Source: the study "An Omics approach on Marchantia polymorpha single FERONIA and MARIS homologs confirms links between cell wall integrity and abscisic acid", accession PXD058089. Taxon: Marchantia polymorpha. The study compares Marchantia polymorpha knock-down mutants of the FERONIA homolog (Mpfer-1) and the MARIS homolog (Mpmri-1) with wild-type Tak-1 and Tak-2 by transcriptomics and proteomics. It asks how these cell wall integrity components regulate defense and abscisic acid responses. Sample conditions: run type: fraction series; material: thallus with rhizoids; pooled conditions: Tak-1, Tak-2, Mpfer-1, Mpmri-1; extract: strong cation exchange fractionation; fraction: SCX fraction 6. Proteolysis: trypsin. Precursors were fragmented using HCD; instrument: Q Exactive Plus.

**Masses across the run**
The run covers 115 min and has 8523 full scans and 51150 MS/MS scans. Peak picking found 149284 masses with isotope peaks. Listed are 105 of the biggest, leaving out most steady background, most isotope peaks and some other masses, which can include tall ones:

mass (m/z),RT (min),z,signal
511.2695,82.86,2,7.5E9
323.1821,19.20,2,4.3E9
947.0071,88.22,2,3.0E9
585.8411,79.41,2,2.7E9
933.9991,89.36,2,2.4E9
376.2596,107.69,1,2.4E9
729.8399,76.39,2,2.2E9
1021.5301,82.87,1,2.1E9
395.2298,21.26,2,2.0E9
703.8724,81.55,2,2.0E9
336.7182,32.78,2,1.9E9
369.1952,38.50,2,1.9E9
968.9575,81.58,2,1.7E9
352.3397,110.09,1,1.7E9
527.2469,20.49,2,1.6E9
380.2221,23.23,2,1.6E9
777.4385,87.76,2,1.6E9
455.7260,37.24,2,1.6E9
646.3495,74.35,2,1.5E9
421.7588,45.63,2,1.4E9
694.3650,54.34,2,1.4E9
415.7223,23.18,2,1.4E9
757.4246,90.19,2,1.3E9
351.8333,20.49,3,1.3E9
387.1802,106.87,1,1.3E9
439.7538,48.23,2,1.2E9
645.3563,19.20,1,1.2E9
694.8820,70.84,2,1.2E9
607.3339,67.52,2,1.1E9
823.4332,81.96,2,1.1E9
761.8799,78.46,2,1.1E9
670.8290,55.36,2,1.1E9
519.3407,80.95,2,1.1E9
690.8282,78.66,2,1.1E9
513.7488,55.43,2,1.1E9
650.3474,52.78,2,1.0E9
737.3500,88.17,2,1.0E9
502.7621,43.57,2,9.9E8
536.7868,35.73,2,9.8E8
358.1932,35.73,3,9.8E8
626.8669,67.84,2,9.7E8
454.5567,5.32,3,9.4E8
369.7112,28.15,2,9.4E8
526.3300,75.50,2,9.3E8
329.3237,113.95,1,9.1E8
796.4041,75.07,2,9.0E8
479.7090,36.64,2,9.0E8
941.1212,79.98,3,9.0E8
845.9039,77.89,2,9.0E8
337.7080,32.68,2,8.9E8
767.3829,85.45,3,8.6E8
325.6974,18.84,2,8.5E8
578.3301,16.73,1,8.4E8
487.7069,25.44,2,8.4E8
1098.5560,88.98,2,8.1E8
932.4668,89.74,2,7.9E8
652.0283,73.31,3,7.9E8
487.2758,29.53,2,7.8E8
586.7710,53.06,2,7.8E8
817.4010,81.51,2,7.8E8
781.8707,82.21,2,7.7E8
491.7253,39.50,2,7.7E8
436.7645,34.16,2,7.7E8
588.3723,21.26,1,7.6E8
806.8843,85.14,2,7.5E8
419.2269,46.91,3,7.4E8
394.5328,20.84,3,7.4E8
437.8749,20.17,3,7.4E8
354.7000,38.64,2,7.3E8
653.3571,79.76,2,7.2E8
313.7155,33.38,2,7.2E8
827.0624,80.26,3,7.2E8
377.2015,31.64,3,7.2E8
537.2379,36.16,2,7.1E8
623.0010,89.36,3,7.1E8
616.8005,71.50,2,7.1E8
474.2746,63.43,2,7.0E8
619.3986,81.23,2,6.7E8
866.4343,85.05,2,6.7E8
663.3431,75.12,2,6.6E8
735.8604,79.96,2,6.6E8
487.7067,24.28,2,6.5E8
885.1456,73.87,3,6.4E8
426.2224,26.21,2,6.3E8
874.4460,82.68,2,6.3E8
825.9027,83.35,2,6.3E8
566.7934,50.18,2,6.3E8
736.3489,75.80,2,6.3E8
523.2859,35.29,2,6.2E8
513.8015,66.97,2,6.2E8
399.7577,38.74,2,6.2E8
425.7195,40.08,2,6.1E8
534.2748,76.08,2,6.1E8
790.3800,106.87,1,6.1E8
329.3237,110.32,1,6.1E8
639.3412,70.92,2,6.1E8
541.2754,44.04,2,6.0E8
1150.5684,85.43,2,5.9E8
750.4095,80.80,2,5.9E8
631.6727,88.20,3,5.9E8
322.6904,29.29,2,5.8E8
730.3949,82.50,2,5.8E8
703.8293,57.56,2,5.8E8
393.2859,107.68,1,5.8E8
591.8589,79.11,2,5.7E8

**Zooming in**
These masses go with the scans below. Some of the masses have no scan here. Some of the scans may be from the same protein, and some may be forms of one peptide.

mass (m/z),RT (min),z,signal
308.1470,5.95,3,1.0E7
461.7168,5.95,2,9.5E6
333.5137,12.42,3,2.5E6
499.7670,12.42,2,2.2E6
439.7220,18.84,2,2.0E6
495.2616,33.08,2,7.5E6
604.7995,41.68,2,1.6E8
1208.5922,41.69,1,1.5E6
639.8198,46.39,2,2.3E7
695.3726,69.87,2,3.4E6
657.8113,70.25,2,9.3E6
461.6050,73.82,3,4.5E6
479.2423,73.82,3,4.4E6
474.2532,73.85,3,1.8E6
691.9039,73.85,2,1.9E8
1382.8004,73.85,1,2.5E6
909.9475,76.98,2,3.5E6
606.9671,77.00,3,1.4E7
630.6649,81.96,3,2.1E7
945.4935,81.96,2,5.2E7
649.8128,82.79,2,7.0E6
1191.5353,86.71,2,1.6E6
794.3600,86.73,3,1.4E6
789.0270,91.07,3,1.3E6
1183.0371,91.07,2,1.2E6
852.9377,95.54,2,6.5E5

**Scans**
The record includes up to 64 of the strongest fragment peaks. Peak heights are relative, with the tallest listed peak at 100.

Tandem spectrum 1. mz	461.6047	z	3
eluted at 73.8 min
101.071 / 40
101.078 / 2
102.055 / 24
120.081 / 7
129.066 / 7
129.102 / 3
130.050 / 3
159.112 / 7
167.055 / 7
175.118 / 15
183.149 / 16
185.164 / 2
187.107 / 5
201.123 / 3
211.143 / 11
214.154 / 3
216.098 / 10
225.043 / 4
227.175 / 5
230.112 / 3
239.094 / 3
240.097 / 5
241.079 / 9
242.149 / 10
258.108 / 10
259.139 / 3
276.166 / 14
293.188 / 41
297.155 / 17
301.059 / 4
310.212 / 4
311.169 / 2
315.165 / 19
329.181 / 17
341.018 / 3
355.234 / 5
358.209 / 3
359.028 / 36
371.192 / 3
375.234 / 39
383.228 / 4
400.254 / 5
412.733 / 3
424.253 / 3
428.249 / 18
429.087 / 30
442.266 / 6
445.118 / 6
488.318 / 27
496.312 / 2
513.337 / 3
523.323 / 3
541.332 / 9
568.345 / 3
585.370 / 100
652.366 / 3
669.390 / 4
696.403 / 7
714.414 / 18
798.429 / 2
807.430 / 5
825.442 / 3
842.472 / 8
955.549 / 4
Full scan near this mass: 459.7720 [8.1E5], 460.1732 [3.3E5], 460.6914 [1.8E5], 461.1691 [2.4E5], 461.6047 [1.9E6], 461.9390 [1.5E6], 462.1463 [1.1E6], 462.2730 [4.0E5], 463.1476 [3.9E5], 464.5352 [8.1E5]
Assignments:
- y1 +R, 175.118
- y2 +T, 276.166
- y3 +V, 375.234
- y4 +L, 488.318
- y5 +P, 585.370
- y5(2+), 293.188
- y6 +E, 714.414
- y7 +Q, 842.472
- y8 +L, 955.549
- b2 +VS, 187.107
- b3 +Q, 315.165
- b4 +L, 428.249
- b5 +L, 541.332
- b6 +Q, 669.390
- b7 +E, 798.429
- y2-NH3, 259.139
- y3-NH3, 358.209
- y5-NH3, 568.345
- y6-H2O, 696.403
- y7-NH3, 825.442
- y7-H2O(2+), 412.733
- b3-H2O, 297.155
- b5-H2O, 523.323
- b6-NH3, 652.366
- a2, 159.112
- a4, 400.254
- a5, 513.337
- internal-PL-CO, 183.149
- internal-VT, 201.123
- internal-PL, 211.143
- internal-QL-CO, 214.154
- internal-SQ, 216.098
- internal-LL, 227.175
- internal-QE-CO, 230.112
- internal-QE-H2O, 240.097
- internal-QL, 242.149
- internal-QE, 258.108
- internal-PLV, 310.212
- internal-SQL-H2O, 311.169
- internal-SQL, 329.181
- internal-QLL, 355.234
- internal-LQE, 371.192
- internal-SQLL, 442.266
- imm(Q), 101.071
- imm(E), 102.055
Top candidate: VSQLLQEPLVTR [99%]

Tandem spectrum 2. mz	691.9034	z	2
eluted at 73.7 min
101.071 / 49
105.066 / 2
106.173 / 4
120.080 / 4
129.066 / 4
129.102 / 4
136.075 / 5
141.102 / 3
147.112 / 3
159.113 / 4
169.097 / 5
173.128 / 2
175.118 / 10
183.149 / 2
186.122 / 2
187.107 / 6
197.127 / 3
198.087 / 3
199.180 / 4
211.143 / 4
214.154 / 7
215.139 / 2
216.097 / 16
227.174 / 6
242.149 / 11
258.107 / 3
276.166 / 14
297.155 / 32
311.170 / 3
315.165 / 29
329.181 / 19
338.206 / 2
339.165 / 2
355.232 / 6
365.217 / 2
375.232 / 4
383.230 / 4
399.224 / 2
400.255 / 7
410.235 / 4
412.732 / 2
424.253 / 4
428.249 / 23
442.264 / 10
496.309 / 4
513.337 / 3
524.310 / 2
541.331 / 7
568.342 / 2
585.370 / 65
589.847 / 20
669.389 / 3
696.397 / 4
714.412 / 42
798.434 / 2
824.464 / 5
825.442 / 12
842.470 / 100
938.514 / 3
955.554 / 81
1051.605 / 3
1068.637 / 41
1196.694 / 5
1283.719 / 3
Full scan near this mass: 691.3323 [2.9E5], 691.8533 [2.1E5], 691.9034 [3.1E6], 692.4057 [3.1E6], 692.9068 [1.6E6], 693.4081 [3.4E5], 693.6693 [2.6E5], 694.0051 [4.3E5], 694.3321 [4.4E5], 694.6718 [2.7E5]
Same neutral mass as scan 1, at another charge and at about the same time. The peaks in common include scan 1's b7, y1, y2, y3, y5, y6, y7 and y8.
Assignments:
- y1 +R, 175.118
- y2 +T, 276.166
- y3 +V, 375.232
- y5 +PL, 585.370
- y6 +E, 714.412
- y7 +Q, 842.470
- y8 +L, 955.554
- y9 +L, 1068.637
- y10 +Q, 1196.694
- y11 +S, 1283.719
- b2 +VS, 187.107
- b3 +Q, 315.165
- b4 +L, 428.249
- b5 +L, 541.331
- b6 +Q, 669.389
- b7 +E, 798.434
- y5-NH3, 568.342
- y6-H2O, 696.397
- y7-H2O, 824.464
- y7-NH3, 825.442
- y7-H2O(2+), 412.732
- y9-NH3, 1051.605
- y10-H2O(2+), 589.847
- b2-H2O, 169.097
- b3-H2O, 297.155
- b4-H2O, 410.235
- b5-NH3, 524.310
- a2, 159.113
- a4, 400.255
- a5, 513.337
- internal-PL-CO, 183.149
- internal-SQ-H2O, 198.087
- internal-LL-CO, 199.180
- internal-PL, 211.143
- internal-QL-CO, 214.154
- internal-SQ, 216.097
- internal-LL, 227.174
- internal-QL, 242.149
- internal-QE, 258.107
- internal-SQL-H2O, 311.170
- internal-SQL, 329.181
- internal-QLL, 355.232
- internal-SQLL, 442.264
- imm(Q), 101.071
Top candidate: VSQLLQEPLVTR [99%]

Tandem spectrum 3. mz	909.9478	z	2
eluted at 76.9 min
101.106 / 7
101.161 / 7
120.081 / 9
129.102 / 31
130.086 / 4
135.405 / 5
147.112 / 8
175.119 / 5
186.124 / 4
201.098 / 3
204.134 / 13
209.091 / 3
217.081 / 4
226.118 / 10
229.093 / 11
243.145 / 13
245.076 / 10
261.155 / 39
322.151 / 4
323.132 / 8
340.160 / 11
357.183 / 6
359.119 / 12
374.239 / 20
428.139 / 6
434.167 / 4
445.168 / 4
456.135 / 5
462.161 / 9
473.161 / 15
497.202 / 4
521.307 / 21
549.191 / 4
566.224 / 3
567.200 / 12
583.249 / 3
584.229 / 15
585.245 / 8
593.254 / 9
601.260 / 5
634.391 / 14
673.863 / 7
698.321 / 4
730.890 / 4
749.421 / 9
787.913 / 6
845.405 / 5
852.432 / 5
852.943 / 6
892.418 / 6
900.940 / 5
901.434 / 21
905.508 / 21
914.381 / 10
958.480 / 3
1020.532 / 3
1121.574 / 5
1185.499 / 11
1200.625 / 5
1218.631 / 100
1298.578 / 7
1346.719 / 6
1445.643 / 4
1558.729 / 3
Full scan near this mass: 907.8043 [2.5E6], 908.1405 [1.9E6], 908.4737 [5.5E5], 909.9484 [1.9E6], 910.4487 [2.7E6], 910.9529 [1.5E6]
Assignments:
- y1 +K, 147.112
- y2 +G, 204.134
- y3 +G, 261.155
- y4 +L, 374.239
- y5 +F, 521.307
- y6 +I, 634.391
- y7 +D, 749.421
- y9 +GV, 905.508
- y10 +D, 1020.532
- y11 +T, 1121.574
- y12 +P, 1218.631
- y13 +K, 1346.719
- y13(2+), 673.863
- y14(2+) +N, 730.890
- y15(2+) +N, 787.913
- y16(2+) +E, 852.432
- b2 +DE, 245.076
- b3 +N, 359.119
- b4 +N, 473.161
- b5 +K, 601.260
- b8 +PTD, 914.381
- b11 +GVD, 1185.499
- b11(2+), 593.254
- b12 +I, 1298.578
- b13 +F, 1445.643
- b14 +L, 1558.729
- y1-H2O, 129.102
- y1-NH3, 130.086
- y2-H2O, 186.124
- y3-H2O, 243.145
- y12-H2O, 1200.625
- b4-NH3, 456.135
- b5-H2O, 583.249
- b5-NH3, 584.229
- a2, 217.081
- a4, 445.168
- precursor-H2O(2+), 900.940
- precursor-NH3(2+), 901.434
- internal-NN-CO, 201.098
- internal-NN, 229.093
- imm(K), 101.106
- imm(F), 120.081
Top candidate: DENNKPTDGVDIFLGGK [99%]

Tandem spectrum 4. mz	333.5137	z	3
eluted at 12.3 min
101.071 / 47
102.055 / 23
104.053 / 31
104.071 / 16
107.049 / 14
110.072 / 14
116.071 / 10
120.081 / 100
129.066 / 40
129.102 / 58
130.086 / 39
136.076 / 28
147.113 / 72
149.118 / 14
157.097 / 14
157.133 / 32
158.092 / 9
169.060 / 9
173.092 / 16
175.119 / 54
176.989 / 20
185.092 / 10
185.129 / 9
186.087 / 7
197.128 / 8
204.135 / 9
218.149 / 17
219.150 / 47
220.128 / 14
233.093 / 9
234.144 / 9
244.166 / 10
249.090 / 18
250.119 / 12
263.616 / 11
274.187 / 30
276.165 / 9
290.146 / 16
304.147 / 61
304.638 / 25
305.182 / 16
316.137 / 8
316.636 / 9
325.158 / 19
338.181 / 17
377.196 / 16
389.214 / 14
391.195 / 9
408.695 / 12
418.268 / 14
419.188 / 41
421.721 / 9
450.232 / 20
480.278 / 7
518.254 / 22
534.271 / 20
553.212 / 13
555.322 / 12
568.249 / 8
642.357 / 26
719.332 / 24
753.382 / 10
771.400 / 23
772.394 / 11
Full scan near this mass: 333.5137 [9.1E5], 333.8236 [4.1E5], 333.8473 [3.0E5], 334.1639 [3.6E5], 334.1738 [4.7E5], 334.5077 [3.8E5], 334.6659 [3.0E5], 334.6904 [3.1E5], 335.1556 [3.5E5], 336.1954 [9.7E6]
Assignments:
- y1 +K, 147.113
- y3 +GT, 305.182
- y4 +L, 418.268
- y5 +H, 555.322
- y6 +S, 642.357
- y7 +E, 771.400
- y8(2+) +A, 421.721
- y9(2+) +G, 450.232
- b2 +VG, 157.097
- y1-NH3, 130.086
- y2-NH3(2+), 116.071
- y7-H2O, 753.382
- y7-H2O(2+), 377.196
- a2, 129.102
- internal-SHL, 338.181
- imm(E), 102.055
- imm(H), 110.072
Top candidate: VGAESHLGTK [99%]

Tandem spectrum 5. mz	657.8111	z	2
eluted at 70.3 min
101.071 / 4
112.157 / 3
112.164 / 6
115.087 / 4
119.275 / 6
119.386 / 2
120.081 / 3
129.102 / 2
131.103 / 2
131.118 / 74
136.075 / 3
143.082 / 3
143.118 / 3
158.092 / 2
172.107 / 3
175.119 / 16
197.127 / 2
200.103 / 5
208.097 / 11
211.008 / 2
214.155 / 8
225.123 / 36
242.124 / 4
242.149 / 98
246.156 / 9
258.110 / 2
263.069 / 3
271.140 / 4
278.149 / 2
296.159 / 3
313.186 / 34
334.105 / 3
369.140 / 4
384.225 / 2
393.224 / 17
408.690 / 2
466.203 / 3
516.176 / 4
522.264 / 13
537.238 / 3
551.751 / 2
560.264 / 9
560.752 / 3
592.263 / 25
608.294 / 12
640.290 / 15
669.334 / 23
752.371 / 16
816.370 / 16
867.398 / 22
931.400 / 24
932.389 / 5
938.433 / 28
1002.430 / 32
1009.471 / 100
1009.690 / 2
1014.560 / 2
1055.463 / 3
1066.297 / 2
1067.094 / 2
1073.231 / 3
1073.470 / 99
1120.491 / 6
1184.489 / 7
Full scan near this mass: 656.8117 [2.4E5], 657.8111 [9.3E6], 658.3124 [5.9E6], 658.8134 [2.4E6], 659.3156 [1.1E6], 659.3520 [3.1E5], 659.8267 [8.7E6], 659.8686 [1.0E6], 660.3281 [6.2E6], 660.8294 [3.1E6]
Assignments:
- y1 +R, 175.119
- y2 +A, 246.156
- y3 +F, 393.224
- y4 +E, 522.264
- y5 +F, 669.334
- y6 +M[Oxidation], 816.370
- y6(2+), 408.690
- y7 +D, 931.400
- y7(2+), 466.203
- y8 +A, 1002.430
- y9 +A, 1073.470
- y9(2+), 537.238
- b2 +LQ, 242.149
- b3 +A, 313.186
- b4 +A, 384.225
- y1-NH3, 158.092
- y6-CH4SO, 752.371
- y7-CH4SO, 867.398
- y8-CH4SO, 938.433
- y9-CH4SO, 1009.471
- y9-H2O, 1055.463
- y10-NH3, 1184.489
- y10-H2O(2+), 592.263
- b2-NH3, 225.123
- b3-NH3, 296.159
- a2, 214.155
- internal-AA-CO, 115.087
- internal-AA, 143.082
- internal-QA-CO, 172.107
- internal-QA, 200.103
- internal-AAD, 258.110
- internal-DM[Oxidation], 263.069
- internal-QAA, 271.140
- internal-ADM[Oxidation], 334.105
- imm(Q), 101.071
- imm(F), 120.081
Top candidate: LQAADM[Oxidation]FEFAR [99%]

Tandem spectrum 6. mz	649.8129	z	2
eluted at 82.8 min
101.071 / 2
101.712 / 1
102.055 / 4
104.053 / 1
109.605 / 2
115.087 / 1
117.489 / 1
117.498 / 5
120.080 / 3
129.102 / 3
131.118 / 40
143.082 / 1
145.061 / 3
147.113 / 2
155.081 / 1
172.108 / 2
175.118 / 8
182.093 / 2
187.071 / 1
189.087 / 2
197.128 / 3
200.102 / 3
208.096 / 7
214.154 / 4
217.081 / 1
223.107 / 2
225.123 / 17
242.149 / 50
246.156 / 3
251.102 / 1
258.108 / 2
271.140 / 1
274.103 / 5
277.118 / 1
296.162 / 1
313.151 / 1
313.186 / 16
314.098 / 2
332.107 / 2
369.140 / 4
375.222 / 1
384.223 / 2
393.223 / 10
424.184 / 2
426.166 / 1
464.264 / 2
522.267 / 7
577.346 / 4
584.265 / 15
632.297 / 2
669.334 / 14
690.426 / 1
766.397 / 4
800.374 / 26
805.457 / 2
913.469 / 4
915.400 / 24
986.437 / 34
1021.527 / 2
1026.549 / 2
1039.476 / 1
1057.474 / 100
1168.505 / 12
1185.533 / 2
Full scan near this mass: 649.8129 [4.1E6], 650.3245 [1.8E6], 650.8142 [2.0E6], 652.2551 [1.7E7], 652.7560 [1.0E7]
Against scan 5, the neutral mass is about 16.00 Da lighter. Recurring here: that scan's b2, b3, b4, y1, y2, y3, y4 and y5. Shifted by that mass: scan 5's y6 to 800.374, y7 to 915.400, y8 to 986.437, y9 to 1057.474.
Assignments:
- y1 +R, 175.118
- y2 +A, 246.156
- y3 +F, 393.223
- y4 +E, 522.267
- y5 +F, 669.334
- y6 +M, 800.374
- y7 +D, 915.400
- y8 +A, 986.437
- y9 +A, 1057.474
- y10 +Q, 1185.533
- b2 +LQ, 242.149
- b3 +A, 313.186
- b4 +A, 384.223
- y10-NH3, 1168.505
- y10-H2O(2+), 584.265
- b2-NH3, 225.123
- b3-NH3, 296.162
- a2, 214.154
- internal-AA-CO, 115.087
- internal-AA, 143.082
- internal-QA-CO, 172.108
- internal-AD, 187.071
- internal-QA, 200.102
- internal-AAD, 258.108
- internal-QAA, 271.140
- internal-FE, 277.118
- internal-FEF, 424.184
- imm(Q), 101.071
- imm(E), 102.055
- imm(M), 104.053
- imm(F), 120.080
Top candidate: LQAADMFEFAR [99%]

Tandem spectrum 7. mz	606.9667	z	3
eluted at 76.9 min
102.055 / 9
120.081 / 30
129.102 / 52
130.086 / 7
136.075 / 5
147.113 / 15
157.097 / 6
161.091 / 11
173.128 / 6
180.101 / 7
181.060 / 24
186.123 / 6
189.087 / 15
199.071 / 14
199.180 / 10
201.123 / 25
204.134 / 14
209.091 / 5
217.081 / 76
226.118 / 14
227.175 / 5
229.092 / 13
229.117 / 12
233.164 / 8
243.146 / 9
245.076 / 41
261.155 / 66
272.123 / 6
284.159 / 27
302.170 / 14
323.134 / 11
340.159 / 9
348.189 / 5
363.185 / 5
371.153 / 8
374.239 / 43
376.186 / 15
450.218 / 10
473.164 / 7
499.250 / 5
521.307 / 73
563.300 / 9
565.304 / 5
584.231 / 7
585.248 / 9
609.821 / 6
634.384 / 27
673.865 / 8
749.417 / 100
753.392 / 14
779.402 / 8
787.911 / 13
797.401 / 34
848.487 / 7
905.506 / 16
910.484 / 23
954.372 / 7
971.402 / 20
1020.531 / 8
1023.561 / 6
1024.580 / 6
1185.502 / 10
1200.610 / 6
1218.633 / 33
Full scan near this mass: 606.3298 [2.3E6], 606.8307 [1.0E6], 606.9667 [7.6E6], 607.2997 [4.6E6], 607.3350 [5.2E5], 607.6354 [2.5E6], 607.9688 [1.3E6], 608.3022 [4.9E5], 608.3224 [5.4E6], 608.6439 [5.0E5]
Same neutral mass as scan 3, in a different charge state and at about the same time. Recurring here: that scan's y5, y6, y7, y9, y10, y12, y13(2+) and y15(2+).
Assignments:
- y1 +K, 147.113
- y2 +G, 204.134
- y3 +G, 261.155
- y4 +L, 374.239
- y5 +F, 521.307
- y6 +I, 634.384
- y7 +D, 749.417
- y8 +V, 848.487
- y9 +G, 905.506
- y10 +D, 1020.531
- y12 +PT, 1218.633
- y12(2+), 609.821
- y13(2+) +K, 673.865
- y15(2+) +NN, 787.911
- b2 +DE, 245.076
- b4 +NN, 473.164
- b9, 971.402
- b11 +VD, 1185.502
- y1-H2O, 129.102
- y1-NH3, 130.086
- y2-H2O, 186.123
- y3-H2O, 243.146
- y15-NH3(2+), 779.402
- b5-NH3, 584.231
- b9-NH3, 954.372
- a2, 217.081
- internal-GV, 157.097
- internal-DI-CO, 201.123
- internal-NN, 229.092
- internal-DI, 229.117
- internal-DGV, 272.123
- internal-PTDG, 371.153
- internal-DIF, 376.186
- internal-PTDGVD, 585.248
- imm(E), 102.055
- imm(F), 120.081
Top candidate: DENNKPTDGVDIFLGGK [99%]
Apparently also in the isolation window: TSILYALSTDK (2+, m/z 606.33): b2 189.087, b3 302.170, y3 363.185, y4 450.218, y5 563.300, y7 797.401, y8 910.484

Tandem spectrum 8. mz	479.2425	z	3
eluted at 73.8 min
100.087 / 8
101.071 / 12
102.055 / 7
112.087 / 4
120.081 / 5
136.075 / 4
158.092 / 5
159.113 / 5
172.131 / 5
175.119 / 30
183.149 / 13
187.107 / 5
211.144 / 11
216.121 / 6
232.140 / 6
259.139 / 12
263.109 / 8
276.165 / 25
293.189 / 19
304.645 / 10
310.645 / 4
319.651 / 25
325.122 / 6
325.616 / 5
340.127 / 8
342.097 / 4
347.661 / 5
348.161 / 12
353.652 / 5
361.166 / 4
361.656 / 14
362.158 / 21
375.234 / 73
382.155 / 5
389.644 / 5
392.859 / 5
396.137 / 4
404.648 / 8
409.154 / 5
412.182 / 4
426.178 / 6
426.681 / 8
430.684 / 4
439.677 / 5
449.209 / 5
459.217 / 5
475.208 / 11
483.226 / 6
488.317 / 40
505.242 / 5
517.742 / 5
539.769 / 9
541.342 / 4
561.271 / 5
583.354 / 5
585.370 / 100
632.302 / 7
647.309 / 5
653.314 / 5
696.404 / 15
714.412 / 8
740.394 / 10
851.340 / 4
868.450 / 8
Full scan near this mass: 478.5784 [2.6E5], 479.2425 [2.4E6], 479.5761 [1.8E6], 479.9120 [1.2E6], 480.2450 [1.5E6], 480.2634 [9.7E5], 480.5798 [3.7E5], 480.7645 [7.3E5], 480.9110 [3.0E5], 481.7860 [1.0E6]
Against scan 1, the neutral mass is about 52.91 Da heavier. The peaks in common include scan 1's b2, y1, y2, y3, y4, y5 and y5(2+). Moved by the same mass: scan 1's b7 to 851.340.
Assignments:
- y1 +R, 175.119
- y2 +T, 276.165
- y3 +V, 375.234
- y4 +L, 488.317
- y5 +P, 585.370
- y5(2+), 293.189
- b2 +VS, 187.107
- b7, 851.340
- y1-NH3, 158.092
- y2-NH3, 259.139
- y7-NH3(2+), 439.677
- a2, 159.113
- internal-PL-CO, 183.149
- internal-PL, 211.144
- imm(Q), 101.071
- imm(R-NH3), 112.087
Top candidate: VSQLLQEPLVTR, carrying an iron(III) ion in place of three protons (+52.911 Da) at an undetermined site [90%]

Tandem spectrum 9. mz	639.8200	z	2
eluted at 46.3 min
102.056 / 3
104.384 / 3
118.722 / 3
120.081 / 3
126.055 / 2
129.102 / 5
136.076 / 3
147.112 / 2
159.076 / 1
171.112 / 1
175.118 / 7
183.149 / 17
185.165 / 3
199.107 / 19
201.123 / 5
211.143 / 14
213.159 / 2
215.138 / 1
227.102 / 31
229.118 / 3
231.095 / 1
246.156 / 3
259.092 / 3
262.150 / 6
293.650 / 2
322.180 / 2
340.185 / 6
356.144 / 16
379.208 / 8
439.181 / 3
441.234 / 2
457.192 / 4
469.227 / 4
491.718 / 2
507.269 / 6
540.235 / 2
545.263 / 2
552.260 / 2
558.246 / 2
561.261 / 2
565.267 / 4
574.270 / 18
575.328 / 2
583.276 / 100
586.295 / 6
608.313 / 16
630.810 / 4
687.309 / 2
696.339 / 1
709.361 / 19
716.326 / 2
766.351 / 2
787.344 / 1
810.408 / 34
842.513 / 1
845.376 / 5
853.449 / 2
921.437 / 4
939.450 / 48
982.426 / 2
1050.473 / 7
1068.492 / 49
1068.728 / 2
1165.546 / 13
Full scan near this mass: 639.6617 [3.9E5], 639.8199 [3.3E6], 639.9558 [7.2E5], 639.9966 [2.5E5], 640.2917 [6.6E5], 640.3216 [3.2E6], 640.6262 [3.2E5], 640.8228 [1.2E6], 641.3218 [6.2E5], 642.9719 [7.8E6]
Assignments:
- y1 +R, 175.118
- y3 +GF, 379.208
- y4 +Q, 507.269
- y5 +T, 608.313
- y6 +T, 709.361
- y7 +T, 810.408
- y8 +E, 939.450
- y9 +E, 1068.492
- y10 +P, 1165.546
- y10(2+), 583.276
- b2 +LP, 211.143
- b3 +E, 340.185
- b4 +E, 469.227
- y8-H2O, 921.437
- y9-H2O, 1050.473
- y10-H2O(2+), 574.270
- b5-H2O, 552.260
- a2, 183.149
- a4, 441.234
- precursor-H2O(2+), 630.810
- internal-PE-CO, 199.107
- internal-PE, 227.102
- internal-ET, 231.095
- internal-EE, 259.092
- internal-PEE, 356.144
- internal-PEET, 457.192
- imm(E), 102.056
- imm(F), 120.081
Top candidate: LPEETTTQGFR [99%]
Apparently also in the isolation window: IDSAGTIDYHEGNPADSR (3+, m/z 639.96): b2 229.118, y2 262.150, y5 545.263, y7 716.326, y8 845.376, y9 982.426

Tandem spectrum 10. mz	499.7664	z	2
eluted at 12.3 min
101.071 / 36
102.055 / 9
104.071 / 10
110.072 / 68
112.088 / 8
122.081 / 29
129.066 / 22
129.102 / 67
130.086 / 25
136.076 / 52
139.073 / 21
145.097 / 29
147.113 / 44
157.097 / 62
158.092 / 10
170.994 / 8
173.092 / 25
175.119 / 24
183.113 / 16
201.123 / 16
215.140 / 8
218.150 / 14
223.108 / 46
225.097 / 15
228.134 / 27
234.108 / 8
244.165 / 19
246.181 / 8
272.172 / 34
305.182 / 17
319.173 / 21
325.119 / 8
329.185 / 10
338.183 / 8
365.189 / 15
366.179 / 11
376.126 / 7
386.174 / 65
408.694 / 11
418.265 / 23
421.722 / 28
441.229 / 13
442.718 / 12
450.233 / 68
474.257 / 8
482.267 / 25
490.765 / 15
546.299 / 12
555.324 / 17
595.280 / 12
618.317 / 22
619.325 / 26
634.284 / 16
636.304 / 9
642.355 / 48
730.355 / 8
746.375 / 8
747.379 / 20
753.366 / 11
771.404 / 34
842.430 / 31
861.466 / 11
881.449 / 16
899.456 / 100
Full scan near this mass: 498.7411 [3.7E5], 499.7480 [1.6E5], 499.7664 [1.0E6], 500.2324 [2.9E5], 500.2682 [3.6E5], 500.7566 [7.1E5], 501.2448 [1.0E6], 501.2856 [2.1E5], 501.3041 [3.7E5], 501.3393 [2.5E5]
The same neutral mass as scan 4, at another charge and at about the same time. The peaks in common include that scan's y1, y3, y4, y5, y6, y7, y8(2+) and y9(2+).
Assignments:
- y1 +K, 147.113
- y3 +GT, 305.182
- y4 +L, 418.265
- y5 +H, 555.324
- y6 +S, 642.355
- y7 +E, 771.404
- y8 +A, 842.430
- y8(2+), 421.722
- y9 +G, 899.456
- y9(2+), 450.233
- b2 +VG, 157.097
- b3 +A, 228.134
- y1-NH3, 130.086
- y9-H2O, 881.449
- y9-H2O(2+), 441.229
- a2, 129.102
- precursor-H2O(2+), 490.765
- internal-GA-CO, 101.071
- internal-GA, 129.066
- internal-SH, 225.097
- internal-SHL, 338.183
- imm(E), 102.055
- imm(H), 110.072
Top candidate: VGAESHLGTK [99%]

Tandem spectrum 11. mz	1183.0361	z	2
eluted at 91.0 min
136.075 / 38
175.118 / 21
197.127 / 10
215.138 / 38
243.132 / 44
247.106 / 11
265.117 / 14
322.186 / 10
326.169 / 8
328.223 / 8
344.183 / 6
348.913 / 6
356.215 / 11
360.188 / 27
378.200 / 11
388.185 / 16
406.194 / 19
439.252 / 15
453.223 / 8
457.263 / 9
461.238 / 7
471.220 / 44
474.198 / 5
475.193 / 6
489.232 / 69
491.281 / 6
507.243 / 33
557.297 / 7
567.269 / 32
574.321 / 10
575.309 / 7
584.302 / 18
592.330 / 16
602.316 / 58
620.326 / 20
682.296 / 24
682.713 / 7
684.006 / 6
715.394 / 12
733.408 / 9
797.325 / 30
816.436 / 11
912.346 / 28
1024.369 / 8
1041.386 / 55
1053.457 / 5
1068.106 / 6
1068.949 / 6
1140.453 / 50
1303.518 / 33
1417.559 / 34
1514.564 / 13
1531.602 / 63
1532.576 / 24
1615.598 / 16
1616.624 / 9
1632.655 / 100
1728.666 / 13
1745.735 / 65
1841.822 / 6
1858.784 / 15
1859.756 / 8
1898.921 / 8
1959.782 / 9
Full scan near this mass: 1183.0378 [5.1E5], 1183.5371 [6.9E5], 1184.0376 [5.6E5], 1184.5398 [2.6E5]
Assignments:
- y1 +R, 175.118
- y2 +F, 322.186
- y3 +M, 453.223
- y4 +N, 567.269
- y5 +D, 682.296
- y6 +D, 797.325
- y7 +D, 912.346
- y8 +E, 1041.386
- y9 +V, 1140.453
- y10 +Y, 1303.518
- y11 +N, 1417.559
- y12 +N, 1531.602
- y13 +T, 1632.655
- y14 +L, 1745.735
- b2 +EI, 243.132
- b3 +Y, 406.194
- b4 +T, 507.243
- b5 +L, 620.326
- b6 +L, 733.408
- y8-NH3, 1024.369
- y12-NH3, 1514.564
- y17-NH3(2+), 1053.457
- b3-H2O, 388.185
- b4-H2O, 489.232
- b5-H2O, 602.316
- b6-H2O, 715.394
- b7-H2O, 816.436
- a2, 215.138
- a3, 378.200
- a5, 592.330
- internal-YT-H2O, 247.106
- internal-YT, 265.117
- internal-TLL, 328.223
- internal-IYTL, 491.281
- imm(Y), 136.075
Top candidate: EIYTLLTNNYVEDDDNMFR [99%]

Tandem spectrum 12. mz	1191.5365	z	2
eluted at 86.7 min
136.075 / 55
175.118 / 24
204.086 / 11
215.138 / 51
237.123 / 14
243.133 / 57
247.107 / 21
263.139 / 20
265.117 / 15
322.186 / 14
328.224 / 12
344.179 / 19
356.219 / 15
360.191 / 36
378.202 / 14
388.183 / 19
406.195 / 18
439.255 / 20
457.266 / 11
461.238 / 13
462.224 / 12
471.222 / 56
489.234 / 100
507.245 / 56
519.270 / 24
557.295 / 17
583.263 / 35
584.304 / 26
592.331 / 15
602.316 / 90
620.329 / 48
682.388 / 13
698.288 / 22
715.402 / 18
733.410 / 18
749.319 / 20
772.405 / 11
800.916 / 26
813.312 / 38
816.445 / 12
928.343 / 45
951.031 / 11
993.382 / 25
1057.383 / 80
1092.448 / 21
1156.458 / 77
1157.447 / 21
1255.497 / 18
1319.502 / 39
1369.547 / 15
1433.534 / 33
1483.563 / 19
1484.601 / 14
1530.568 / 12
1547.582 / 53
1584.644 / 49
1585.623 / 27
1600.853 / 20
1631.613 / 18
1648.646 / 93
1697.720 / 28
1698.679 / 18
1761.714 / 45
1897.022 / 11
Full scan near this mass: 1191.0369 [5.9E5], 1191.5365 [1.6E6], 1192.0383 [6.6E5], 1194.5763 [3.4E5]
Assignments:
- y1 +R, 175.118
- y2 +F, 322.186
- y4 +NM[Oxidation], 583.263
- y5 +D, 698.288
- y6 +D, 813.312
- y7 +D, 928.343
- y8 +E, 1057.383
- y9 +V, 1156.458
- y10 +Y, 1319.502
- y13 +TNN, 1648.646
- y14 +L, 1761.714
- b2 +EI, 243.133
- b3 +Y, 406.195
- b4 +T, 507.245
- b5 +L, 620.329
- b6 +L, 733.410
- y6-CH4SO, 749.319
- y8-CH4SO, 993.382
- y9-CH4SO, 1092.448
- y12-NH3, 1530.568
- y13-CH4SO, 1584.644
- y13-NH3, 1631.613
- b3-H2O, 388.183
- b4-H2O, 489.234
- b5-H2O, 602.316
- b6-H2O, 715.402
- b7-H2O, 816.445
- a2, 215.138
- a3, 378.202
- a5, 592.331
- internal-YT-CO, 237.123
- internal-YT-H2O, 247.107
- internal-YV, 263.139
- internal-YT, 265.117
- internal-TLL, 328.224
- imm(Y), 136.075
Top candidate: EIYTLLTNNYVEDDDNM[Oxidation]FR as its M+1 isotope [99%]

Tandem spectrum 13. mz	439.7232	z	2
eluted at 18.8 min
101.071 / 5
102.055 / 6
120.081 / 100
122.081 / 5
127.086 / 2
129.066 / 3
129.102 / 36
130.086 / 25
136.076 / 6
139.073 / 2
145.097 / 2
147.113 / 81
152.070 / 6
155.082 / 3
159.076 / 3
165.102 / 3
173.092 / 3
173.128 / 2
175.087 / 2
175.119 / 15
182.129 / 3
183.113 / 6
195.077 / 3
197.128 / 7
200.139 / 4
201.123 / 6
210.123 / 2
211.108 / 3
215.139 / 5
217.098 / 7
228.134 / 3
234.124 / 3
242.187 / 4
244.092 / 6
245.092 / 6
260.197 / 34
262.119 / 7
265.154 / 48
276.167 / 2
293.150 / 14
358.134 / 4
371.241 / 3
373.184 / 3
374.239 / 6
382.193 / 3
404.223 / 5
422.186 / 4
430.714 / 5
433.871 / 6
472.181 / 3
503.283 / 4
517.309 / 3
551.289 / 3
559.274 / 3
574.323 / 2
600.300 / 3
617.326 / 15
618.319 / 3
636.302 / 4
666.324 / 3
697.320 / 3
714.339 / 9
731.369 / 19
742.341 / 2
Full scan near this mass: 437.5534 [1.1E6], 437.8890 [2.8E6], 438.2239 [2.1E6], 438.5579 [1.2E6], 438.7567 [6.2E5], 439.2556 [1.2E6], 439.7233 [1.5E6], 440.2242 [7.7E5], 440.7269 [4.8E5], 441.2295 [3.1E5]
Assignments:
- y1 +K, 147.113
- y2 +I, 260.197
- y3 +N, 374.239
- y4 +E, 503.283
- y5 +N, 617.326
- y6 +N, 731.369
- b2 +FN, 262.119
- y1-H2O, 129.102
- y1-NH3, 130.086
- y2-H2O, 242.187
- y5-NH3, 600.300
- y6-NH3, 714.339
- b2-NH3, 245.092
- a2, 234.124
- precursor-H2O(2+), 430.714
- internal-NI-CO, 200.139
- internal-NI, 228.134
- internal-NE, 244.092
- internal-NNE, 358.134
- internal-NNEN, 472.181
- imm(E), 102.055
- imm(F), 120.081
Top candidate: FNNENIK [99%]

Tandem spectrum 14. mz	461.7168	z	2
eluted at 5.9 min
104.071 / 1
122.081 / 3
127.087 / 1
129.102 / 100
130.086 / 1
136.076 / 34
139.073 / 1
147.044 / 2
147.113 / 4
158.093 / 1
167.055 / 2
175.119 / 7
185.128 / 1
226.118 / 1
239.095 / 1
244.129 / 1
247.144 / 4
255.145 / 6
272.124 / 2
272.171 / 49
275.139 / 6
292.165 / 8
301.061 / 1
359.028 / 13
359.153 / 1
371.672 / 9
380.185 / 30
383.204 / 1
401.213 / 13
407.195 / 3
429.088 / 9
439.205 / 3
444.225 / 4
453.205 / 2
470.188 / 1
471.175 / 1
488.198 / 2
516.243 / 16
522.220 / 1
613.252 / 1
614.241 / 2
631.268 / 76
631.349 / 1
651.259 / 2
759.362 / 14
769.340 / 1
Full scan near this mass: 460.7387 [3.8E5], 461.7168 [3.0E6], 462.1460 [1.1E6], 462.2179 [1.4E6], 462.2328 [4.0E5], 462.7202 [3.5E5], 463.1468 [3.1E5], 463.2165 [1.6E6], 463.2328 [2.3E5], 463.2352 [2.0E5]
Assignments:
- y1 +R, 175.119
- y2 +P, 272.171
- y3 +E, 401.213
- y4 +D, 516.243
- y5 +D, 631.268
- y6 +K, 759.362
- y6(2+), 380.185
- b2 +YK, 292.165
- b3 +D, 407.195
- b4 +D, 522.220
- b5 +E, 651.259
- y1-NH3, 158.093
- y2-NH3, 255.145
- y3-H2O, 383.204
- y5-H2O, 613.252
- y5-NH3, 614.241
- y6-NH3(2+), 371.672
- b2-NH3, 275.139
- precursor-NH3(2+), 453.205
- internal-KD, 244.129
- internal-KDD, 359.153
- internal-KDDE, 488.198
- imm(Y), 136.076
Top candidate: YKDDEPR [99%]

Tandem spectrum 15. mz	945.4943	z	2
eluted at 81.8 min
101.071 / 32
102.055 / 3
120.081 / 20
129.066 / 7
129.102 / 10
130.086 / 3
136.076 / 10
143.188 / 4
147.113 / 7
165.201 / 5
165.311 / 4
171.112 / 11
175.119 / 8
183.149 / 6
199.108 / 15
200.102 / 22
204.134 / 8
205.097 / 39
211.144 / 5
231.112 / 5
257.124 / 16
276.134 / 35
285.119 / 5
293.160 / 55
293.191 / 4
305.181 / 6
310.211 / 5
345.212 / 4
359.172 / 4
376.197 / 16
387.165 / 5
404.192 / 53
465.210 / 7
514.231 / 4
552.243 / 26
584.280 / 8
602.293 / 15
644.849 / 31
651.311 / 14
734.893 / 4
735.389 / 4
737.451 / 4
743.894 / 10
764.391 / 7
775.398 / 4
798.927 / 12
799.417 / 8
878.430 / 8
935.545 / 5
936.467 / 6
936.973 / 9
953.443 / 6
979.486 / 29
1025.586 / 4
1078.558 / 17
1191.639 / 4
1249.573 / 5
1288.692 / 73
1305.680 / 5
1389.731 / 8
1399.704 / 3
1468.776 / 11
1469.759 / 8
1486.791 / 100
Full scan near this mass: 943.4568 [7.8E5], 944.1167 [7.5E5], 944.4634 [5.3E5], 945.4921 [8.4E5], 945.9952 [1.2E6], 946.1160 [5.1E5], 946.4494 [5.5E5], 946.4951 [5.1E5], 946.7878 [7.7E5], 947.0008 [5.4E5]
Assignments:
- y1 +K, 147.113
- y2 +G, 204.134
- y3 +T, 305.181
- y4 +C[Carbamidomethyl], 465.210
- y5 +S, 552.243
- y6 +V, 651.311
- y7 +L, 764.391
- y8 +N, 878.430
- y9 +T, 979.486
- y10 +V, 1078.558
- y11 +L, 1191.639
- y12 +P, 1288.692
- y12(2+), 644.849
- y13 +T, 1389.731
- y14 +P, 1486.791
- y14(2+), 743.894
- b2 +FG, 205.097
- b3 +A, 276.134
- b4 +Q, 404.192
- b6 +PT, 602.293
- y1-H2O, 129.102
- y1-NH3, 130.086
- y14-H2O, 1468.776
- y14-NH3, 1469.759
- y14-H2O(2+), 734.893
- y14-NH3(2+), 735.389
- y15-H2O(2+), 798.927
- y15-NH3(2+), 799.417
- b4-NH3, 387.165
- b6-H2O, 584.280
- a4, 376.197
- precursor-NH3(2+), 936.973
- internal-GA, 129.066
- internal-PT-CO, 171.112
- internal-PL-CO, 183.149
- internal-PT, 199.108
- internal-AQ, 200.102
- internal-PL, 211.144
- internal-GAQ, 257.124
- internal-PLV, 310.211
- imm(Q), 101.071
- imm(F), 120.081
Top candidate: FGAQPTPLVTNLVSC[Carbamidomethyl]TGK [99%]

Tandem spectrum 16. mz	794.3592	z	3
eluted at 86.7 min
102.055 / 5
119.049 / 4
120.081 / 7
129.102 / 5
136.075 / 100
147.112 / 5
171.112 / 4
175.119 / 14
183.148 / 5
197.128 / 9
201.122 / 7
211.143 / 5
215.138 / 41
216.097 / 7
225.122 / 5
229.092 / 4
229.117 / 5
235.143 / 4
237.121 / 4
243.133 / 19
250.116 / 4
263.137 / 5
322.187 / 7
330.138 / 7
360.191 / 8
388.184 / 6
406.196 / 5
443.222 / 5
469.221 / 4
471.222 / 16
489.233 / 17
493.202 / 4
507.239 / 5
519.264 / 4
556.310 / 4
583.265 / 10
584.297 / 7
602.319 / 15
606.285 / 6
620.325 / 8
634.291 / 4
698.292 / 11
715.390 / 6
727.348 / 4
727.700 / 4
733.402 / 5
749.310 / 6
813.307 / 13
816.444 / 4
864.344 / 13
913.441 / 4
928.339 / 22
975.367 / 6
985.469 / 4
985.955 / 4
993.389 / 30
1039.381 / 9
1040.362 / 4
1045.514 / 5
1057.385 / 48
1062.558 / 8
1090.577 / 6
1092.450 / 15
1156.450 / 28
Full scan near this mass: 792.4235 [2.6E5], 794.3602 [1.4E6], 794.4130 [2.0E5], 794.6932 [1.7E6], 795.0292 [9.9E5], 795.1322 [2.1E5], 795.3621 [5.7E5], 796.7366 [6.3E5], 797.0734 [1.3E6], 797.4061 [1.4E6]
Compared with scan 11, this peptide measures about 16.00 Da heavier. The peaks in common include scan 11's b2, b3, b4, b5, b6, y1 and y2. Moved by the same mass: that scan's y3 to 469.221, y4 to 583.265, y5 to 698.292, y6 to 813.307, y7 to 928.339.
Assignments:
- y1 +R, 175.119
- y2 +F, 322.187
- y3 +M[Oxidation], 469.221
- y4 +N, 583.265
- y5 +D, 698.292
- y6 +D, 813.307
- y7 +D, 928.339
- y8 +E, 1057.385
- y9 +V, 1156.450
- b2 +EI, 243.133
- b3 +Y, 406.196
- b4 +T, 507.239
- b5 +L, 620.325
- b6 +L, 733.402
- b9 +TNN, 1062.558
- y4-CH4SO, 519.264
- y5-CH4SO, 634.291
- y7-CH4SO, 864.344
- y8-CH4SO, 993.389
- y8-H2O, 1039.381
- y8-NH3, 1040.362
- y9-CH4SO, 1092.450
- b2-H2O, 225.122
- b3-H2O, 388.184
- b4-H2O, 489.233
- b5-H2O, 602.319
- b6-H2O, 715.390
- b7-H2O, 816.444
- b9-NH3, 1045.514
- a1, 102.055
- a2, 215.138
- internal-VE-CO, 201.122
- internal-TN, 216.097
- internal-NN, 229.092
- internal-VE, 229.117
- internal-YV-CO, 235.143
- internal-YV, 263.137
- internal-TNN, 330.138
- internal-LTNN, 443.222
- internal-TNNY, 493.202
- imm(F), 120.081
- imm(Y), 136.075
Top candidate: EIYTLLTNNYVEDDDNM[Oxidation]FR [99%]

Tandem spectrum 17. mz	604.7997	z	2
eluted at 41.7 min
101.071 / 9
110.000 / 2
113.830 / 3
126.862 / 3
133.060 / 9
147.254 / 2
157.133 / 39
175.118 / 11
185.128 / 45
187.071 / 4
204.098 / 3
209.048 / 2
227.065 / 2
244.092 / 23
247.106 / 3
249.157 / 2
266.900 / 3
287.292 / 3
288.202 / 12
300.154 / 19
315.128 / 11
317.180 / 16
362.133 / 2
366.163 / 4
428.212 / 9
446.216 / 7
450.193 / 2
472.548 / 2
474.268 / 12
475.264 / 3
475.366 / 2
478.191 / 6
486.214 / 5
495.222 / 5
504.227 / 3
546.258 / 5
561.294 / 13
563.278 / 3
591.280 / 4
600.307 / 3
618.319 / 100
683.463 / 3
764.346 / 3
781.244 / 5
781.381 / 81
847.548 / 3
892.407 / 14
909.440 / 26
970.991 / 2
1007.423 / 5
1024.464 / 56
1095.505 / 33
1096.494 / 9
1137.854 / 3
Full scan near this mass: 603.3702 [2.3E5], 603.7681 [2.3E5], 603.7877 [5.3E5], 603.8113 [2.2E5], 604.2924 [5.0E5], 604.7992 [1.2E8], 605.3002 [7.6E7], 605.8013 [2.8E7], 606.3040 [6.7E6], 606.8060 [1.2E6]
Assignments:
- y1 +R, 175.118
- y2 +L, 288.202
- y4 +GE, 474.268
- y5 +S, 561.294
- y6 +G, 618.319
- y7 +Y, 781.381
- y8 +Q, 909.440
- y9 +D, 1024.464
- y10 +A, 1095.505
- b2 +IA, 185.128
- b3 +D, 300.154
- b4 +Q, 428.212
- b5 +Y, 591.280
- y6-H2O, 600.307
- y7-NH3, 764.346
- y8-NH3, 892.407
- y8-H2O(2+), 446.216
- y9-NH3(2+), 504.227
- a2, 157.133
- a5, 563.278
- internal-AD, 187.071
- internal-DQ, 244.092
- internal-ADQ, 315.128
- internal-ADQY, 478.191
- imm(Q), 101.071
Top candidate: IADQYGSGELR [99%]

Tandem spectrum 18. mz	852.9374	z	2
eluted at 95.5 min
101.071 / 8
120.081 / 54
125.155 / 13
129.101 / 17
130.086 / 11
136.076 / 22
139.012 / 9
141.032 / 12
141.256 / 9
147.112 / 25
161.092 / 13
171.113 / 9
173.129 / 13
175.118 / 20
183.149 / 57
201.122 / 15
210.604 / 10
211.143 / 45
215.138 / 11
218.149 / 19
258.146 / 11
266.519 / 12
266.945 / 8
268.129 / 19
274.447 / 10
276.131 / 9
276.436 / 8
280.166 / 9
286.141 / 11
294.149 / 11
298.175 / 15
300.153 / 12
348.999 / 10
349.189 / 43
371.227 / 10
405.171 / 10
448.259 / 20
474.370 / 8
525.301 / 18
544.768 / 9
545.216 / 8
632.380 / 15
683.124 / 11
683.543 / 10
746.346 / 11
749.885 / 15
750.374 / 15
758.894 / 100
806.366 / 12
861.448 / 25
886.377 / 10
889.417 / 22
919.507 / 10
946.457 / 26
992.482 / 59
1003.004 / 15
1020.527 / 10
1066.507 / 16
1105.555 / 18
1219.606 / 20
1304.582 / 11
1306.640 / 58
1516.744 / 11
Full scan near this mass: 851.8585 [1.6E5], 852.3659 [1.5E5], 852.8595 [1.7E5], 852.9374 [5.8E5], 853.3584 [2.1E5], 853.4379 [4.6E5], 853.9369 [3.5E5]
Assignments:
- y1 +K, 147.112
- y2 +A, 218.149
- y3 +M, 349.189
- y4 +V, 448.259
- y6 +AL, 632.380
- y8 +ND, 861.448
- y9 +M, 992.482
- y10 +L, 1105.555
- y11 +N, 1219.606
- y12 +S, 1306.640
- y14(2+) +PL, 758.894
- b3 +STP, 286.141
- y1-H2O, 129.101
- y1-NH3, 130.086
- y2-NH3, 201.122
- y10-NH3(2+), 544.768
- y14-H2O(2+), 749.885
- y14-NH3(2+), 750.374
- b3-H2O, 268.129
- a2, 161.092
- a3, 258.146
- internal-PL-CO, 183.149
- internal-PL, 211.143
- internal-PLS-H2O, 280.166
- internal-PLS, 298.175
- internal-DAL, 300.153
- internal-PLSNL, 525.301
Top candidate: STPLSNLMNDALVMAK [99%]

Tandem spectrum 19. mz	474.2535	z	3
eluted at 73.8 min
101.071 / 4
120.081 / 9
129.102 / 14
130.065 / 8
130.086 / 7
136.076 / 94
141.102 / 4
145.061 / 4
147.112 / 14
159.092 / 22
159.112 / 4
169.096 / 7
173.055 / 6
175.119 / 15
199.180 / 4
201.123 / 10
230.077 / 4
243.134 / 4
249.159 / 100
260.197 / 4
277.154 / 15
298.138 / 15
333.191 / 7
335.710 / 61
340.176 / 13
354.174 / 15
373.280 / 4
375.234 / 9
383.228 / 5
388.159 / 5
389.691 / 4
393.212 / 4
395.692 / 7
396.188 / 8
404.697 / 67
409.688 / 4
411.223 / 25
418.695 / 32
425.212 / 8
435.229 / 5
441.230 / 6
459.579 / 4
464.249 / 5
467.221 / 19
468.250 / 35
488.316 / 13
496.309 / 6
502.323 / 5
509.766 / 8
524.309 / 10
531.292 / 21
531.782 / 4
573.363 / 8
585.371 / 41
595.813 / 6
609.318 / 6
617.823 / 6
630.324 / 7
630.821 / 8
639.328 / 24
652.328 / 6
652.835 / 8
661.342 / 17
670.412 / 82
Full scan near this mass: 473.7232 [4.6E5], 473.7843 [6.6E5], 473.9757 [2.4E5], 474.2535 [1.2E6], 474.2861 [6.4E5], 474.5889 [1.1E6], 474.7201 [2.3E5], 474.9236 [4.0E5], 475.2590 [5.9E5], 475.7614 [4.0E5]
Relative to scan 1, the neutral mass is about 37.95 Da heavier. The peaks in common include that scan's y1, y3, y4 and y5.
Assignments:
- y1 +R, 175.119
- y3 +VT, 375.234
- y4 +L, 488.316
- y5 +P, 585.371
- y10(2+), 617.823
- y11(2+) +S, 661.342
- y11(3+), 441.230
- y10-NH3(2+), 609.318
- y11-NH3(2+), 652.835
- b2-H2O, 169.096
- b3-NH3, 298.138
- b4-NH3, 411.223
- b5-NH3, 524.309
- a2, 159.112
- precursor-H2O(3+), 468.250
- imm(Q), 101.071
Top candidate: VSQLLQEPLVTR, carrying a calcium ion in place of two protons (+37.947 Da) at an undetermined site [90%]

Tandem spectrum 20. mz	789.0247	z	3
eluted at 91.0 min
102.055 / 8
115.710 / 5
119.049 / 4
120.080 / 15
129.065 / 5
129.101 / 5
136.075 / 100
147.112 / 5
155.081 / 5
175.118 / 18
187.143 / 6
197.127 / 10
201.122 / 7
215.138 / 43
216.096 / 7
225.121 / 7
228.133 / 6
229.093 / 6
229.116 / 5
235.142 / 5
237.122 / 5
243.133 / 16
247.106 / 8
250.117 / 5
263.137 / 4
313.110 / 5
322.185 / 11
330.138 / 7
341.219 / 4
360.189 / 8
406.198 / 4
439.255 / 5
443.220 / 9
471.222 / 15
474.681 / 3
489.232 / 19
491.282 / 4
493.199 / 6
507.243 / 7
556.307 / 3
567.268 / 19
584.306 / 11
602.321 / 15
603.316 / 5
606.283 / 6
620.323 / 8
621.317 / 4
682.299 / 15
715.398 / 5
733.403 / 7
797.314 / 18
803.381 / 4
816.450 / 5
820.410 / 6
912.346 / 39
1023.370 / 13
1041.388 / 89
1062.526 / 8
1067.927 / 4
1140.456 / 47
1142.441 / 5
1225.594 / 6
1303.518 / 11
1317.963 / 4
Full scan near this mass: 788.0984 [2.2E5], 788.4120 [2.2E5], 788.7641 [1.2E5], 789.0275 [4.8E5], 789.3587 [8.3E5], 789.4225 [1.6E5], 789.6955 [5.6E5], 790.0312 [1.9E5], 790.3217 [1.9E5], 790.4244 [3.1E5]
The same neutral mass as scan 11, in a different charge state and at about the same time. Recurring here: that scan's y2, y4, y5, y6, y7, y8, y9 and y10.
Assignments:
- y1 +R, 175.118
- y2 +F, 322.185
- y4 +NM, 567.268
- y5 +D, 682.299
- y6 +D, 797.314
- y7 +D, 912.346
- y8 +E, 1041.388
- y9 +V, 1140.456
- y10 +Y, 1303.518
- b2 +EI, 243.133
- b3 +Y, 406.198
- b4 +T, 507.243
- b5 +L, 620.323
- b6 +L, 733.403
- b10, 1225.594
- y8-H2O, 1023.370
- b2-H2O, 225.121
- b4-H2O, 489.232
- b5-H2O, 602.321
- b6-H2O, 715.398
- b7-H2O, 816.450
- a1, 102.055
- a2, 215.138
- internal-VE-CO, 201.122
- internal-TN, 216.096
- internal-NN, 229.093
- internal-VE, 229.116
- internal-YV-CO, 235.142
- internal-YV, 263.137
- internal-TNN, 330.138
- internal-LTNN, 443.220
- internal-IYTL, 491.282
- internal-TNNY, 493.199
- imm(F), 120.080
- imm(Y), 136.075
Top candidate: EIYTLLTNNYVEDDDNMFR [99%]

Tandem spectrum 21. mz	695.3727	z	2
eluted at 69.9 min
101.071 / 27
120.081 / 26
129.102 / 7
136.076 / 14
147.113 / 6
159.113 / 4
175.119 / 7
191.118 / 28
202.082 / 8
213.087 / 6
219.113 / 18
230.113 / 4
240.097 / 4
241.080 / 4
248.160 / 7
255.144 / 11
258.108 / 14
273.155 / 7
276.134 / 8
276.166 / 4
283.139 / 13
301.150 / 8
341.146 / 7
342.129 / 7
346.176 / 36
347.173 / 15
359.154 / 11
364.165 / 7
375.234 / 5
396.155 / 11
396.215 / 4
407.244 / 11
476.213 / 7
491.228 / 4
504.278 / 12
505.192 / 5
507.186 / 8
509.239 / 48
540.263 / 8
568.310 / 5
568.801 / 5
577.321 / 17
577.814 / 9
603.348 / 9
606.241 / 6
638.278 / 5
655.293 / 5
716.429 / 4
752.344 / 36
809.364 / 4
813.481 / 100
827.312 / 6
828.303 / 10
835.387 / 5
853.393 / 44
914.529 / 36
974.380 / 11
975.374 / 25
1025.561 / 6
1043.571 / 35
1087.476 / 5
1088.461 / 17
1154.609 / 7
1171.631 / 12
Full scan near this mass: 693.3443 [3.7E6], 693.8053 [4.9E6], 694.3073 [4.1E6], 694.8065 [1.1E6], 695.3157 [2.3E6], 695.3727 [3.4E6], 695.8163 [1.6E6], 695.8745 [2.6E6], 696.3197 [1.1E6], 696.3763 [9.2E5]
Assignments:
- y1 +R, 175.119
- y2 +T, 276.166
- y3 +V, 375.234
- y4 +E, 504.278
- y5 +V, 603.348
- y6 +I, 716.429
- y7 +P, 813.481
- y7(2+), 407.244
- y8 +T, 914.529
- y9 +E, 1043.571
- y10 +Q, 1171.631
- b2 +AF, 219.113
- b3 +Q, 347.173
- b4 +E, 476.213
- y9-H2O, 1025.561
- y10-NH3, 1154.609
- a2, 191.118
- internal-QE-CO, 230.113
- internal-QE-H2O, 240.097
- internal-QE, 258.108
- internal-FQ, 276.134
- internal-QET-H2O, 341.146
- internal-QET, 359.154
- imm(Q), 101.071
- imm(F), 120.081
Top candidate: AFQETPIVEVTR [99%]

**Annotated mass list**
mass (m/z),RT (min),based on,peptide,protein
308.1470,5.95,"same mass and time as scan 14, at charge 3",YKDDEPR,Acetolactate synthase (A0AAF6BV84)
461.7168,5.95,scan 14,YKDDEPR,Acetolactate synthase (A0AAF6BV84)
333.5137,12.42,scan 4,VGAESHLGTK,"Ferredoxin--nitrite reductase, chloroplastic (A0AAF6B4F9)"
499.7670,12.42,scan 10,VGAESHLGTK,"Ferredoxin--nitrite reductase, chloroplastic (A0AAF6B4F9)"
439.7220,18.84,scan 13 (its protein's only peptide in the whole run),FNNENIK,RBR-type E3 ubiquitin transferase (A0AAF6BED7) (rests on one peptide)
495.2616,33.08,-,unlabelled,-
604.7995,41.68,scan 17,IADQYGSGELR,"Ferredoxin--nitrite reductase, chloroplastic (A0AAF6B4F9)"
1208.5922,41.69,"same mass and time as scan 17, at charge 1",IADQYGSGELR,"Ferredoxin--nitrite reductase, chloroplastic (A0AAF6B4F9)"
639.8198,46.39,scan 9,LPEETTTQGFR,Glycylpeptide N-tetradecanoyltransferase (A0A176W3D7)
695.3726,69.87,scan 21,AFQETPIVEVTR,Acetolactate synthase (A0AAF6BV84)
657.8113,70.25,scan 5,LQAADM[Oxidation]FEFAR,"Ferredoxin--nitrite reductase, chloroplastic (A0AAF6B4F9)"
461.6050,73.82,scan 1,VSQLLQEPLVTR,"Ferredoxin--nitrite reductase, chloroplastic (A0AAF6B4F9)"
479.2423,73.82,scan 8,VSQLLQEPLVTR with an iron(III) ion in place of three protons (+52.911 Da); the site is not settled,"Ferredoxin--nitrite reductase, chloroplastic (A0AAF6B4F9)"
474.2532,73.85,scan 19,"VSQLLQEPLVTR and a calcium ion in place of two protons (+37.947 Da), position not fixed by the fragments","Ferredoxin--nitrite reductase, chloroplastic (A0AAF6B4F9)"
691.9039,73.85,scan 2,VSQLLQEPLVTR,"Ferredoxin--nitrite reductase, chloroplastic (A0AAF6B4F9)"
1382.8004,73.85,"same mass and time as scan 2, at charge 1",VSQLLQEPLVTR,"Ferredoxin--nitrite reductase, chloroplastic (A0AAF6B4F9)"
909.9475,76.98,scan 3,DENNKPTDGVDIFLGGK,"Ferredoxin--nitrite reductase, chloroplastic (A0AAF6B4F9)"
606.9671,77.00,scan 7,DENNKPTDGVDIFLGGK,"Ferredoxin--nitrite reductase, chloroplastic (A0AAF6B4F9)"
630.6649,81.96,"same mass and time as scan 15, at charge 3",FGAQPTPLVTNLVSC[Carbamidomethyl]TGK,"Ferredoxin--nitrite reductase, chloroplastic (A0AAF6B4F9)"
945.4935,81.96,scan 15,FGAQPTPLVTNLVSC[Carbamidomethyl]TGK,"Ferredoxin--nitrite reductase, chloroplastic (A0AAF6B4F9)"
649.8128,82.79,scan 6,LQAADMFEFAR,"Ferredoxin--nitrite reductase, chloroplastic (A0AAF6B4F9)"
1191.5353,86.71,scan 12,EIYTLLTNNYVEDDDNM[Oxidation]FR as its M+1 isotope,Glycylpeptide N-tetradecanoyltransferase (A0A176W3D7)
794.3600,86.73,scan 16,EIYTLLTNNYVEDDDNM[Oxidation]FR,Glycylpeptide N-tetradecanoyltransferase (A0A176W3D7)
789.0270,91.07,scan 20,EIYTLLTNNYVEDDDNMFR,Glycylpeptide N-tetradecanoyltransferase (A0A176W3D7)
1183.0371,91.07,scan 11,EIYTLLTNNYVEDDDNMFR,Glycylpeptide N-tetradecanoyltransferase (A0A176W3D7)
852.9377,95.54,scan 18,STPLSNLMNDALVMAK,Glycylpeptide N-tetradecanoyltransferase (A0A176W3D7)

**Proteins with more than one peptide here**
- Scans 1, 2, 3, 4, 5, 6, 7, 8, 10, 15, 17 and 19: 6 peptides of Ferredoxin--nitrite reductase, chloroplastic (Mp_3g24720, A0AAF6B4F9). These scans cover residues 438-459, 476-505 and 564-590 of its 618 residues.
- Scans 9, 11, 12, 16, 18 and 20: 3 peptides of Glycylpeptide N-tetradecanoyltransferase (AXG93_1774s1220, A0A176W3D7). These scans cover residues 224-242, 382-392 and 482-497 of its 551 residues.
- Scans 14 and 21: 2 peptides of Acetolactate synthase (Mp_7g01940, A0AAF6BV84). These scans cover residues 101-107 and 215-226 of its 678 residues.